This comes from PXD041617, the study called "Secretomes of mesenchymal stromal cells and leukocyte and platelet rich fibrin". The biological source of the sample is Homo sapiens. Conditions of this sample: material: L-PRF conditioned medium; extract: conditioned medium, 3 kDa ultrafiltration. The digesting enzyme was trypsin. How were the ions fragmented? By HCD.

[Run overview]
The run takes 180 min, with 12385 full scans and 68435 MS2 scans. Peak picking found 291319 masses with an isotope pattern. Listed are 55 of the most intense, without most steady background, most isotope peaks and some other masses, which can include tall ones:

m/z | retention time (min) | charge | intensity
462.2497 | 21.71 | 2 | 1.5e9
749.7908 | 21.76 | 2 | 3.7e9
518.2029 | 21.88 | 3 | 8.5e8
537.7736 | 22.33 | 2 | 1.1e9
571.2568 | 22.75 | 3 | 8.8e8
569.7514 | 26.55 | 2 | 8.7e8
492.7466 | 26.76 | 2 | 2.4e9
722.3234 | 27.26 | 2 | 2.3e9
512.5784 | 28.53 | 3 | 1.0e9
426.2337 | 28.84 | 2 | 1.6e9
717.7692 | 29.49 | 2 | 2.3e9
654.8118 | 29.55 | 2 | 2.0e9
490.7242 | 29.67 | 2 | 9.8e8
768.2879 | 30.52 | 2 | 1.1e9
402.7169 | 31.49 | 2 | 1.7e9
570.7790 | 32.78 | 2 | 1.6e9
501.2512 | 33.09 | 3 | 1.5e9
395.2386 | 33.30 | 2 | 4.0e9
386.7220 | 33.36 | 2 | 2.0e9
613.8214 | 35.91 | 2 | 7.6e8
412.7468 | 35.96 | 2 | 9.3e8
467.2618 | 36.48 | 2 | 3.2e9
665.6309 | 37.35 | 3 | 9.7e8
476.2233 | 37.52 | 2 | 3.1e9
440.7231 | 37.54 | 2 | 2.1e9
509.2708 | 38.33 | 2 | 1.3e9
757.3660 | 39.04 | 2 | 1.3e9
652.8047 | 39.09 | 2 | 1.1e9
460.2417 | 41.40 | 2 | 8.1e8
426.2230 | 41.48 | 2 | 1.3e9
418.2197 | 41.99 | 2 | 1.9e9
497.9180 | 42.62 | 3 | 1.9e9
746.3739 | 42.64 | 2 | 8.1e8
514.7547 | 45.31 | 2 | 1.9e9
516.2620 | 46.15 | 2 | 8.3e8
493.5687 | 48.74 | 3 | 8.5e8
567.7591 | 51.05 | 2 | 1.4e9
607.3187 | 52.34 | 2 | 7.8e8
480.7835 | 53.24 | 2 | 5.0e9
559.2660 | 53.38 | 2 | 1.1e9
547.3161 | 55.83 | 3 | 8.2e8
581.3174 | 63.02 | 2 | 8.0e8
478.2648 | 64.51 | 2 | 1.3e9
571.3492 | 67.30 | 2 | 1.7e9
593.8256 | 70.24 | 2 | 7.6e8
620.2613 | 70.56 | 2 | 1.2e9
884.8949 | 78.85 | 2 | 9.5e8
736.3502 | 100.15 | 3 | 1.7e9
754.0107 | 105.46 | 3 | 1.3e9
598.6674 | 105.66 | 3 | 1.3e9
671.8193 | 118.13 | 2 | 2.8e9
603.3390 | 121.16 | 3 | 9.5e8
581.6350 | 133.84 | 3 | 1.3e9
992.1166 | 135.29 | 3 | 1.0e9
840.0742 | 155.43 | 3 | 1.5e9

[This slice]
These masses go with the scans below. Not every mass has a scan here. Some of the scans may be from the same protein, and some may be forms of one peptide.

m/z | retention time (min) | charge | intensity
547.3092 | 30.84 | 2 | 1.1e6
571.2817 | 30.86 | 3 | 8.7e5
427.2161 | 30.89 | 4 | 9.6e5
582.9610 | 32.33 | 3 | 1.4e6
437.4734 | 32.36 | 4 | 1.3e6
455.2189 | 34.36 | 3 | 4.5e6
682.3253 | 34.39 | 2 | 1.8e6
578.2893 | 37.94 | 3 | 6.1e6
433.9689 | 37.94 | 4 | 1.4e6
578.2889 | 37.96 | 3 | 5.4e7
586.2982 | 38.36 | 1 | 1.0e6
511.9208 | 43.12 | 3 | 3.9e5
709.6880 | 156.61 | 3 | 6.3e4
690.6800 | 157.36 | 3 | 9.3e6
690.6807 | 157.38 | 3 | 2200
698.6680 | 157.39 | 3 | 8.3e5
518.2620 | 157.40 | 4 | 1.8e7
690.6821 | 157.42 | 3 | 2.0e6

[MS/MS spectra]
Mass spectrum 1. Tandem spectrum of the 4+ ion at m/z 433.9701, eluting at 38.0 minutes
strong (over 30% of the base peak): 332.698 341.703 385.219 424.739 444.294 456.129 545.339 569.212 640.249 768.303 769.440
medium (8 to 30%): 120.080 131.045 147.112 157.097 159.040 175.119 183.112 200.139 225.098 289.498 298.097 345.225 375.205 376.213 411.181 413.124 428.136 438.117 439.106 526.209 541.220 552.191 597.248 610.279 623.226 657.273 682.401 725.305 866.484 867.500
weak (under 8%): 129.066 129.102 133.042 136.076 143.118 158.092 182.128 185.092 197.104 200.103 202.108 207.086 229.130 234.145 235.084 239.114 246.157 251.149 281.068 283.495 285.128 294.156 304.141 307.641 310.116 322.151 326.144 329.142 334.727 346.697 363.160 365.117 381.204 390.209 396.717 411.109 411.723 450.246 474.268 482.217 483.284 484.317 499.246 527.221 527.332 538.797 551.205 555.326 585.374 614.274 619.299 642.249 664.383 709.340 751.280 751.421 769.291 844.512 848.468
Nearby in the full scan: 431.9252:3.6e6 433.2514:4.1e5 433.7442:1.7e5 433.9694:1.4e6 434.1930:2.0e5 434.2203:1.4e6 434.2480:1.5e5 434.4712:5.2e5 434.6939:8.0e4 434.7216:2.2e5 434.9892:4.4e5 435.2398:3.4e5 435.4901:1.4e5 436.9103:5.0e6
Top hit: (+43.01)-DC(+57.02)HLAQVPSHTVVAR - good
Protein: Serotransferrin (TF, P02787)
Peak labels: a1 = 131.045, immonium C(cam) = 133.042, PS-CO internal = 157.097, y1-NH3 = 158.092, b1 = 159.040, y1 = 175.119, PS internal = 185.092, SH-CO internal = 197.104, AQ internal = 200.103, SH-H2O internal = 207.086, SH internal = 225.098, y2-NH3 = 229.130, HT internal = 239.114, y2 = 246.157, HL internal = 251.149, y8^3 = 289.498, C(+57.02)H internal = 298.097, PSH-H2O internal = 304.141, PSH internal = 322.151, SHT internal = 326.144, y6-H2O^2 = 332.698, y6^2 = 341.703, y3 = 345.225, y7-H2O^2 = 376.213, y7^2 = 385.219, C(+57.02)HL internal = 411.181, y8-H2O^2 = 424.739, a3 = 428.136, b3-H2O = 438.117, y4 = 444.294, HLAQ internal = 450.246, b3 = 456.129, y9-H2O^2 = 474.268, C(+57.02)HLA internal = 482.217, y9^2 = 483.284, y5-H2O = 527.332, y10-NH3^2 = 538.797, a4 = 541.220, y5 = 545.339, b4-H2O = 551.205, b4 = 569.212, b5 = 640.249, y6-H2O = 664.383, y6 = 682.401, b6-NH3 = 751.280, y7-H2O = 751.421, b6 = 768.303, y7 = 769.440, y8-H2O = 848.468, y8 = 866.484

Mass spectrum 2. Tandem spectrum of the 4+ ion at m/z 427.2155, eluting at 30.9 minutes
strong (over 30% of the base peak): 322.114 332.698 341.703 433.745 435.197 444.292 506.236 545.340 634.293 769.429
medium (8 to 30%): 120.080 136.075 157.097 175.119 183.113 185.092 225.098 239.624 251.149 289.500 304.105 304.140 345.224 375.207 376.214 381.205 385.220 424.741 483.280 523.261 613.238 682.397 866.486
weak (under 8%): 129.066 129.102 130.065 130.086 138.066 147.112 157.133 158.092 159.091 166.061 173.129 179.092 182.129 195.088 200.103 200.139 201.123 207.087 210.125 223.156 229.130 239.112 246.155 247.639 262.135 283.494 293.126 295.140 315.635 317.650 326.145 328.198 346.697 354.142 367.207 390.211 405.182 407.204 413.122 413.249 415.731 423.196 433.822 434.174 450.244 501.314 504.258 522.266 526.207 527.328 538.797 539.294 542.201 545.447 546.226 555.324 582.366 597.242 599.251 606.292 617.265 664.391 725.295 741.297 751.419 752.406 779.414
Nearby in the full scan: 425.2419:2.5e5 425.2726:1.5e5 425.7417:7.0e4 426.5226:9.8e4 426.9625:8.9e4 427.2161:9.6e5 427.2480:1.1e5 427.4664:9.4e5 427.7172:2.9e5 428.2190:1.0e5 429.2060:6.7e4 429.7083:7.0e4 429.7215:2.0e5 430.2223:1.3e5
Compared with scan 1, this peptide measures about 27.02 Da lighter. The peaks in common include scan 1's y5, y6, y6^2, y7, y7^2, y8, y8^3 and y9^2. Moved by the same mass: scan 1's b4 to 542.201, b5 to 613.238, b6 to 741.297.
Top hit: DC(+57.02)H(+15.99)LAQVPSHTVVAR - tentative
Protein: Serotransferrin (TF, P02787), if the peptide is right
Peak labels: PS-CO internal = 157.097, y1-NH3 = 158.092, TV-CO internal = 173.129, y1 = 175.119, TV-H2O internal = 183.113, PS internal = 185.092, AQ internal = 200.103, TV internal = 201.123, SH-H2O internal = 207.087, SH internal = 225.098, y2-NH3 = 229.130, HT internal = 239.112, y2 = 246.155, y8^3 = 289.500, SHT internal = 326.145, y3-NH3 = 328.198, y6-H2O^2 = 332.698, y6^2 = 341.703, y3 = 345.224, y7-H2O^2 = 376.214, y7^2 = 385.220, PSHT internal = 423.196, y8-H2O^2 = 424.741, y8^2 = 433.745, y4 = 444.292, y9^2 = 483.280, PSHTV internal = 522.266, y5-H2O = 527.328, y10-NH3^2 = 538.797, b4 = 542.201, y5 = 545.340, b5 = 613.238, y6-H2O = 664.391, y6 = 682.397, b6 = 741.297, y7-H2O = 751.419, y7-NH3 = 752.406, y7 = 769.429, y8 = 866.486

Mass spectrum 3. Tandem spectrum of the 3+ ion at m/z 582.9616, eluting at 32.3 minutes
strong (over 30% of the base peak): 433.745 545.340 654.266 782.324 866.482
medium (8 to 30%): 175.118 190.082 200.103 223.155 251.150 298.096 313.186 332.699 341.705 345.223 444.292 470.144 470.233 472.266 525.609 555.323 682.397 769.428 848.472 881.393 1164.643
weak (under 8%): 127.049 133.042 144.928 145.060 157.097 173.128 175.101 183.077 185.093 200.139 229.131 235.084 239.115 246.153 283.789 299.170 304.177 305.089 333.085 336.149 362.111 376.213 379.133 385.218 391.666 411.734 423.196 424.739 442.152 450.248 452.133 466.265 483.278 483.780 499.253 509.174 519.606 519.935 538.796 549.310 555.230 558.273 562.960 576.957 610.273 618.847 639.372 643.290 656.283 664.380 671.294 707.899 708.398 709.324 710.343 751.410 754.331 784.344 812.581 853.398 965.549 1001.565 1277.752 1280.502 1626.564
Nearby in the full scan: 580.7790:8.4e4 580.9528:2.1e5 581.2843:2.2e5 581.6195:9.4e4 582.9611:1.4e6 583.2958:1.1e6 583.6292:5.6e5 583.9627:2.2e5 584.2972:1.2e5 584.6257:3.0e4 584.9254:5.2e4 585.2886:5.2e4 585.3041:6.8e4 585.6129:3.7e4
Relative to scan 1, the neutral mass is about 14.01 Da heavier. Recurring here: that scan's y4, y5, y6, y6^2, y7, y7^2, y8 and y9^2. Moved by the same mass: that scan's b3 to 470.144, b5 to 654.266, b6 to 782.324.
Top hit: (+57.02)-DC(+57.02)HLAQVPSHTVVAR - good
Protein: Serotransferrin (TF, P02787)
Peak labels: immonium C(cam) = 133.042, a1 = 145.060, PS-CO internal = 157.097, y1 = 175.118, PS internal = 185.093, AQ internal = 200.103, HL-CO internal = 223.155, y2-NH3 = 229.131, HT internal = 239.115, y2 = 246.153, HL internal = 251.150, C(+57.02)H internal = 298.096, AQV internal = 299.170, a2 = 305.089, LAQ internal = 313.186, y6-H2O^2 = 332.699, b2 = 333.085, y6^2 = 341.705, y3 = 345.223, y7-H2O^2 = 376.213, y7^2 = 385.218, b6^2 = 391.666, PSHT internal = 423.196, y8-H2O^2 = 424.739, y8^2 = 433.745, a3 = 442.152, y4 = 444.292, HLAQ internal = 450.248, b3-H2O = 452.133, b3 = 470.144, y13^3 = 472.266, y9^2 = 483.278, y9^2 iso1 = 483.780, y14^3 = 525.609, y10-NH3^2 = 538.796, y5 = 545.340, precursor-H2O^3 = 576.957, y12^2 = 639.372, b11-H2O^2 = 643.290, b5 = 654.266, y6 = 682.397, y13^2 = 707.899, y13^2 iso1 = 708.398, a6 = 754.331, y7 = 769.428, b6 = 782.324, y8-H2O = 848.472, a7 = 853.398, y8 = 866.482, b7 = 881.393, y9 = 965.549, y11 = 1164.643

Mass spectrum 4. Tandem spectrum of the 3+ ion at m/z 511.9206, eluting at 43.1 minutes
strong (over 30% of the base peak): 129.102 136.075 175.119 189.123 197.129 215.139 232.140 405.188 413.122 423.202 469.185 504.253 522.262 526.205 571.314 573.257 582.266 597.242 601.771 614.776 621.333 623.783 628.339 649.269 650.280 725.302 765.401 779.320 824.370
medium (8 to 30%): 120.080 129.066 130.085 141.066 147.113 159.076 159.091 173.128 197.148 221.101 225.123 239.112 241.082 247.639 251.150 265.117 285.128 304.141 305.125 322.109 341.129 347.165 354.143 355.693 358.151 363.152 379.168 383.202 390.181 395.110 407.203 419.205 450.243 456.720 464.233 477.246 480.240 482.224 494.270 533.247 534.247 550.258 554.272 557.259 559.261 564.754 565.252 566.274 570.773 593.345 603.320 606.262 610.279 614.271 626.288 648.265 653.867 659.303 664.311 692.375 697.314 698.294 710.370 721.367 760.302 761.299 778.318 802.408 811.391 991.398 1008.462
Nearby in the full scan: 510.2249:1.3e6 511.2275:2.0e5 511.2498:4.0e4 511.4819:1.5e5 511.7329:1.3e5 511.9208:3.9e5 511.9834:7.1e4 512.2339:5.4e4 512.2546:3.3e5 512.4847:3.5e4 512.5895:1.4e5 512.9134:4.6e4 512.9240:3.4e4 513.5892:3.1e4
Top hit: DC(+57.02)HLAQVPSHTVVA - firm
Protein: Serotransferrin (TF, P02787)
Peak labels: y2 = 189.123, b6-H2O^2 = 354.143, y7^2 = 355.693, b6^2 = 363.152, b3-H2O = 395.110, b3 = 413.122, HLAQ internal = 450.243, PSHTV internal = 522.262, b4 = 526.205, b10-NH3^2 = 564.754, b10^2 = 573.257, b5 = 597.242, b11-H2O^2 = 614.776, y12-NH3^2 = 621.333, b11^2 = 623.783, b12-H2O^2 = 664.311, y7-H2O = 692.375, y7 = 710.370, b6 = 725.302, b7 = 824.370, b9 = 1008.462

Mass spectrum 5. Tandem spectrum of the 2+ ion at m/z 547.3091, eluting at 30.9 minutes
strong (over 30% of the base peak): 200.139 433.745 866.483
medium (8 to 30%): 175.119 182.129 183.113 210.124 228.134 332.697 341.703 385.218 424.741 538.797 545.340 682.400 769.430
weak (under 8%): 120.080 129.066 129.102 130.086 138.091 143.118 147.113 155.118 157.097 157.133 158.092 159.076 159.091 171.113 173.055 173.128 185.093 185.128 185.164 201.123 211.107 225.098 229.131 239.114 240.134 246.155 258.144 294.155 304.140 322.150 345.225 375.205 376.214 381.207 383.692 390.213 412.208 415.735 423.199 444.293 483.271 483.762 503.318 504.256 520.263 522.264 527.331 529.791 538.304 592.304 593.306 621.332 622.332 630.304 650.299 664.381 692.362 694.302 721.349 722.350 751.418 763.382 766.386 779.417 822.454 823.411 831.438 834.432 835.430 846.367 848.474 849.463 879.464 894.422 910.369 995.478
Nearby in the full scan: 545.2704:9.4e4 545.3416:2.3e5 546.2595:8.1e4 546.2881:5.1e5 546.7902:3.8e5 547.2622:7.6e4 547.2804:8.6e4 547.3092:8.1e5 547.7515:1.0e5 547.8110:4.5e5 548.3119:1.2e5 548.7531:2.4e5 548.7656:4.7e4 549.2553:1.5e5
Relative to scan 3, this peptide measures about 653.26 Da lighter. Shared peaks include scan 3's y4, y5, y6, y6^2, y7, y7^2, y8 and y8^2. Shifted by that mass: scan 3's b7 to 228.134 (b2 here).
Top hit: QVPSHTVVAR - firm
Protein: Serotransferrin (TF, P02787)
Peak labels: VA-CO internal = 143.118, PS-CO internal = 157.097, y1-NH3 = 158.092, VA internal = 171.113, TV-CO internal = 173.128, y1 = 175.119, TV-H2O internal = 183.113, PS internal = 185.093, a2 = 200.139, TV internal = 201.123, b2-H2O = 210.124, b2-NH3 = 211.107, SH internal = 225.098, b2 = 228.134, y2-NH3 = 229.131, HT internal = 239.114, y2 = 246.155, PSH-H2O internal = 304.140, PSH internal = 322.150, y6-H2O^2 = 332.697, y6^2 = 341.703, y3 = 345.225, y7-H2O^2 = 376.214, y7^2 = 385.218, PSHT internal = 423.199, y8^2 = 433.745, y4 = 444.293, PSHTV internal = 522.264, y5-H2O = 527.331, precursor-H2O^2 = 538.304, precursor-NH3^2 = 538.797, y5 = 545.340, PSHTVV internal = 621.332, y6 = 682.400, y7-H2O = 751.418, y7 = 769.430, b8-NH3 = 831.438, y8-NH3 = 849.463, y8 = 866.483

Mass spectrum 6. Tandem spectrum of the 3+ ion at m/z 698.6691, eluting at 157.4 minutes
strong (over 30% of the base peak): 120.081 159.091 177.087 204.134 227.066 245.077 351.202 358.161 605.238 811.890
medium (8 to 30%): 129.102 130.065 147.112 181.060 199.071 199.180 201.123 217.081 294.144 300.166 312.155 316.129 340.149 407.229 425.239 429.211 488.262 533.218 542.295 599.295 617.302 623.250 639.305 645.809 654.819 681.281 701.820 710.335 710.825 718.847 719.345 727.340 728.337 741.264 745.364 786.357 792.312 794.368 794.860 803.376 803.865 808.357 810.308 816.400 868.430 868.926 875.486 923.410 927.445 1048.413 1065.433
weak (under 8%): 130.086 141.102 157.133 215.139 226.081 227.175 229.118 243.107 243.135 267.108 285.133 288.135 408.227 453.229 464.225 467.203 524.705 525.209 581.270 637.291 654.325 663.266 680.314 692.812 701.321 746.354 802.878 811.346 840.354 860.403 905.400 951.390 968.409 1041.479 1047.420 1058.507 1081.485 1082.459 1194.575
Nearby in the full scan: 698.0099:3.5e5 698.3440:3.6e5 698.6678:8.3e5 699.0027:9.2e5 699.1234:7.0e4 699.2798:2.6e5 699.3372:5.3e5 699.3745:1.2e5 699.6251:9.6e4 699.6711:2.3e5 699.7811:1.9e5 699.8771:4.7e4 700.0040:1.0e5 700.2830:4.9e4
Top hit: not identified

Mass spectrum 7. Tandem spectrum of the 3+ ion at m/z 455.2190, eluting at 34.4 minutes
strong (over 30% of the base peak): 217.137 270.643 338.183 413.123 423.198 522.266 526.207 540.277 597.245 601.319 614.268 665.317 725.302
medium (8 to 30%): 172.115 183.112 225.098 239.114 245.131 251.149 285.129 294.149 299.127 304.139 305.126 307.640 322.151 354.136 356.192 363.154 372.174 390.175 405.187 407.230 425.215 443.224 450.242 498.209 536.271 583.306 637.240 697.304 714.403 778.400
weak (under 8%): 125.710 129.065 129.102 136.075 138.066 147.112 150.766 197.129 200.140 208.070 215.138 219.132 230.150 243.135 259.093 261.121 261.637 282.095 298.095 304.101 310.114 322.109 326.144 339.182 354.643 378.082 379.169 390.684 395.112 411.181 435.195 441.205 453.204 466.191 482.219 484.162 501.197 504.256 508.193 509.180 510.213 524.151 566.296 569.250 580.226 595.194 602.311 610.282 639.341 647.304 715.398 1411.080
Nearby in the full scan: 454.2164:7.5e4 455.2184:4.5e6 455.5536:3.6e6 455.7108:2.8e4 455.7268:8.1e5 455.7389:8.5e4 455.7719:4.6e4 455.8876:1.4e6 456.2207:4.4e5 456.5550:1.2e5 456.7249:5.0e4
Relative to scan 4, the neutral mass is about 170.10 Da lighter. The peaks in common include scan 4's b3, b4, b5, b6 and b6^2. Moved by the same mass, divided by the ion's charge: scan 4's y7 to 540.277 (y5 here), y7^2 to 270.643 (y5^2 here).
Top hit: DC(+57.02)HLAQVPSHTV - firm
Protein: Serotransferrin (TF, P02787)
Peak labels: VP internal = 197.129, y2 = 219.132, SH internal = 225.098, HT internal = 239.114, HL internal = 251.149, y5-H2O^2 = 261.637, y5^2 = 270.643, C(+57.02)H internal = 298.095, b5^2 = 299.127, PSH-H2O internal = 304.139, PSH internal = 322.151, SHT internal = 326.144, y3-H2O = 338.183, b6-NH3^2 = 354.643, y3 = 356.192, b6^2 = 363.154, b3-H2O = 395.112, C(+57.02)HL internal = 411.181, b3 = 413.123, PSHT internal = 423.198, y4-H2O = 425.215, y4 = 443.224, HLAQ internal = 450.242, C(+57.02)HLA internal = 482.219, a4 = 498.209, b4-H2O = 508.193, y5-H2O = 522.266, b4 = 526.207, y5 = 540.277, a5 = 569.250, b5 = 597.245, y6 = 639.341, a6 = 697.304, b6 = 725.302

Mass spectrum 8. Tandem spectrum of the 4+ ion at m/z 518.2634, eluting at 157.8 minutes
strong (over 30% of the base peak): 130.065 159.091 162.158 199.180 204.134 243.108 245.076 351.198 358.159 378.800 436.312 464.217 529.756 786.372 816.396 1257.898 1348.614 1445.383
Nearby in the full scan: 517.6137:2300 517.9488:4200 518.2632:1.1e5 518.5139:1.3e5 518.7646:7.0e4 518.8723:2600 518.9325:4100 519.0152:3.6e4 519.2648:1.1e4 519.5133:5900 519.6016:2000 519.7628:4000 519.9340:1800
Top hit: EDLIWELLNQAQEHFGK - good
Protein: Serotransferrin (TF, P02787)
Peak labels: immonium W = 159.091, y2 = 204.134, NQ internal = 243.108, b2 = 245.076, y3 = 351.198, b3 = 358.159, y8-NH3^2 = 464.217, y9^2 = 529.756, b6 = 786.372, y7 = 816.396

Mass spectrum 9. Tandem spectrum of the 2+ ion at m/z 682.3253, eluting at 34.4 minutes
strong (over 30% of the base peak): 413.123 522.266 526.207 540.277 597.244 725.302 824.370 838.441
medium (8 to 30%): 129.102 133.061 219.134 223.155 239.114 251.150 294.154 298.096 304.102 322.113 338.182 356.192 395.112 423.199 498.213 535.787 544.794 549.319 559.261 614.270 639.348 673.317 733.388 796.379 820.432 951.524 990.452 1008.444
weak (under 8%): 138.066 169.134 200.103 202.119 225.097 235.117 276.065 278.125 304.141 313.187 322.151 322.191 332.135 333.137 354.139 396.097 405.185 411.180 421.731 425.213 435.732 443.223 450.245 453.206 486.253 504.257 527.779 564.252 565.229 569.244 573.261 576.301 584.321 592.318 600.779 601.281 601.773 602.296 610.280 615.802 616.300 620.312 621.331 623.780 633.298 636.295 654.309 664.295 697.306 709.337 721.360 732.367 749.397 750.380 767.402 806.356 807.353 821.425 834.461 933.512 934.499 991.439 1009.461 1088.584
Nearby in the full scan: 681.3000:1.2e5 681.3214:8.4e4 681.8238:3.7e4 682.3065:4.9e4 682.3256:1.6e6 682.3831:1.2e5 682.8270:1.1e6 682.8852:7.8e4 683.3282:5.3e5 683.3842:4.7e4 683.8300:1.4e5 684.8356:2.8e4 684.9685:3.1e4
The same neutral mass as scan 7, at another charge and at about the same time. Recurring here: scan 7's b4, b5, b6, y2, y3, y4, y5 and y6.
Top hit: DC(+57.02)HLAQVPSHTV - firm
Protein: Serotransferrin (TF, P02787)
Peak labels: AQ internal = 200.103, y2 = 219.134, HL-CO internal = 223.155, SH internal = 225.097, HT internal = 239.114, HL internal = 251.150, b2 = 276.065, C(+57.02)H internal = 298.096, PSH-H2O internal = 304.141, LAQ internal = 313.187, PSH internal = 322.151, y3-H2O = 338.182, y3 = 356.192, b3-H2O = 395.112, C(+57.02)HL internal = 411.180, b3 = 413.123, PSHT internal = 423.199, y4-H2O = 425.213, y4 = 443.223, HLAQ internal = 450.245, a4 = 498.213, y5-H2O = 522.266, b4 = 526.207, y10-H2O^2 = 535.787, y5 = 540.277, y10^2 = 544.794, b10-H2O^2 = 564.252, b10^2 = 573.261, b5 = 597.244, y11-H2O^2 = 615.802, y11-NH3^2 = 616.300, y6-H2O = 621.331, b11^2 = 623.780, y6 = 639.348, precursor-H2O^2 = 673.317, a6 = 697.306, b6 = 725.302, y7-H2O = 749.397, y7-NH3 = 750.380, y7 = 767.402, a7 = 796.379, b7-H2O = 806.356, y8-H2O = 820.432, b7 = 824.370, y8 = 838.441, y9-H2O = 933.512, y9-NH3 = 934.499, y9 = 951.524, b9-H2O = 990.452, y10 = 1088.584

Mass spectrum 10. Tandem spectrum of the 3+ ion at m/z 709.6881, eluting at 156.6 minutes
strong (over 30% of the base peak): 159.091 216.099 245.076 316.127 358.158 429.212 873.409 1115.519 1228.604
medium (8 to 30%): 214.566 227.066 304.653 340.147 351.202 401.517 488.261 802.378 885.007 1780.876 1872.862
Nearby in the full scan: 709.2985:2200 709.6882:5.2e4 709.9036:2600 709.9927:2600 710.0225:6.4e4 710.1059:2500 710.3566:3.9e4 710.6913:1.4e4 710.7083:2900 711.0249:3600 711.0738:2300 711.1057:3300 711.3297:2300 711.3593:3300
Relative to scan 8, this peptide measures about 57.02 Da heavier. Recurring here: that scan's b2, b3 and y3. Shifted by that mass: scan 8's y7 to 873.409.
Top hit: EDLIWELLNQAQE(+57.02)HFGK - tentative; EDLIWELLNQAQEH(+57.02)FGK - speculative
Same sequence; the site is what is uncertain.
Protein: Serotransferrin (TF, P02787), if the peptide is right
Peak labels, assuming the first: immonium W = 159.091, b2-H2O = 227.066, b2 = 245.076, WE internal = 316.127, b3-H2O = 340.147, y3 = 351.202, b3 = 358.158, IWE internal = 429.212, y4 = 488.261, y6 = 802.378, y7 = 873.409, y9 = 1115.519, y10 = 1228.604

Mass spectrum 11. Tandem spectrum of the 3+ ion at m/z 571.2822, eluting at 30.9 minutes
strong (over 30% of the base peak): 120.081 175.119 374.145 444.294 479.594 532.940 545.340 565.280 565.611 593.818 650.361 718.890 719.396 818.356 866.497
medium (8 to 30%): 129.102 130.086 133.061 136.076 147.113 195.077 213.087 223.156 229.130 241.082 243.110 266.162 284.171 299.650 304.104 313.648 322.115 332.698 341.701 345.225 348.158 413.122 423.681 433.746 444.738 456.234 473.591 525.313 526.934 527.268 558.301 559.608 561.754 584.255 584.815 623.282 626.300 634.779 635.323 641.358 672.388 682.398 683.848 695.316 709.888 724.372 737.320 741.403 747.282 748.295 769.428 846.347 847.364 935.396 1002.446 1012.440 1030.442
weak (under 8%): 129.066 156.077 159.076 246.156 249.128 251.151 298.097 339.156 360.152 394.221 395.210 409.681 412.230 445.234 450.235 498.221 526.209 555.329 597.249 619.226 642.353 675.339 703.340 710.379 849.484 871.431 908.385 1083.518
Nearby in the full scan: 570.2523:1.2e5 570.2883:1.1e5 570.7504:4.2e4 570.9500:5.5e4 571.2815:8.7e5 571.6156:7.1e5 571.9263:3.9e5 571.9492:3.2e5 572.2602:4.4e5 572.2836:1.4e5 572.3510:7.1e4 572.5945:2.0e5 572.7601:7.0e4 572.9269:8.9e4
Top hit: no confident match

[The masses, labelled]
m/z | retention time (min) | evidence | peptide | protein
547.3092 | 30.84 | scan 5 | QVPSHTVVAR | TF
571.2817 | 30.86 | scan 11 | unassigned | -
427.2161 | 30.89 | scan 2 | DC(+57.02)H(+15.99)LAQVPSHTVVAR (uncertain) | TF, if the peptide is right
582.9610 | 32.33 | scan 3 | (+57.02)-DC(+57.02)HLAQVPSHTVVAR | TF
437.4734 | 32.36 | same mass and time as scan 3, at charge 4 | (+57.02)-DC(+57.02)HLAQVPSHTVVAR | TF
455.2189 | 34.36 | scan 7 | DC(+57.02)HLAQVPSHTV | TF
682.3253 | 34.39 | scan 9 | DC(+57.02)HLAQVPSHTV | TF
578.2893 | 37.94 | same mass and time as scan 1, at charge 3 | (+43.01)-DC(+57.02)HLAQVPSHTVVAR | TF
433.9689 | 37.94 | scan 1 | (+43.01)-DC(+57.02)HLAQVPSHTVVAR | TF
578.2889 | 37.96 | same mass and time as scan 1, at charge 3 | (+43.01)-DC(+57.02)HLAQVPSHTVVAR | TF
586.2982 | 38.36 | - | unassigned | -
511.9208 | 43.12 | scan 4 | DC(+57.02)HLAQVPSHTVVA | TF
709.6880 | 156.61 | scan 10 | EDLIWELLNQAQE(+57.02)HFGK (uncertain) | TF, if the peptide is right
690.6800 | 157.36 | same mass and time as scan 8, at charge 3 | EDLIWELLNQAQEHFGK | TF
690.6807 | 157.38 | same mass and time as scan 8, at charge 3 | EDLIWELLNQAQEHFGK | TF
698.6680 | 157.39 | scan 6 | unassigned | -
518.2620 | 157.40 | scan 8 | EDLIWELLNQAQEHFGK | TF
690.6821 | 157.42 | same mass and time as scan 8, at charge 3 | EDLIWELLNQAQEHFGK | TF

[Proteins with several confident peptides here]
- Scans 1, 3, 4, 5, 7, 8 and 9: 5 peptides of Serotransferrin (TF, P02787). These scans cover residues 259-273 and 279-295 of its 698 residues. Scans 2 and 10 may belong here too.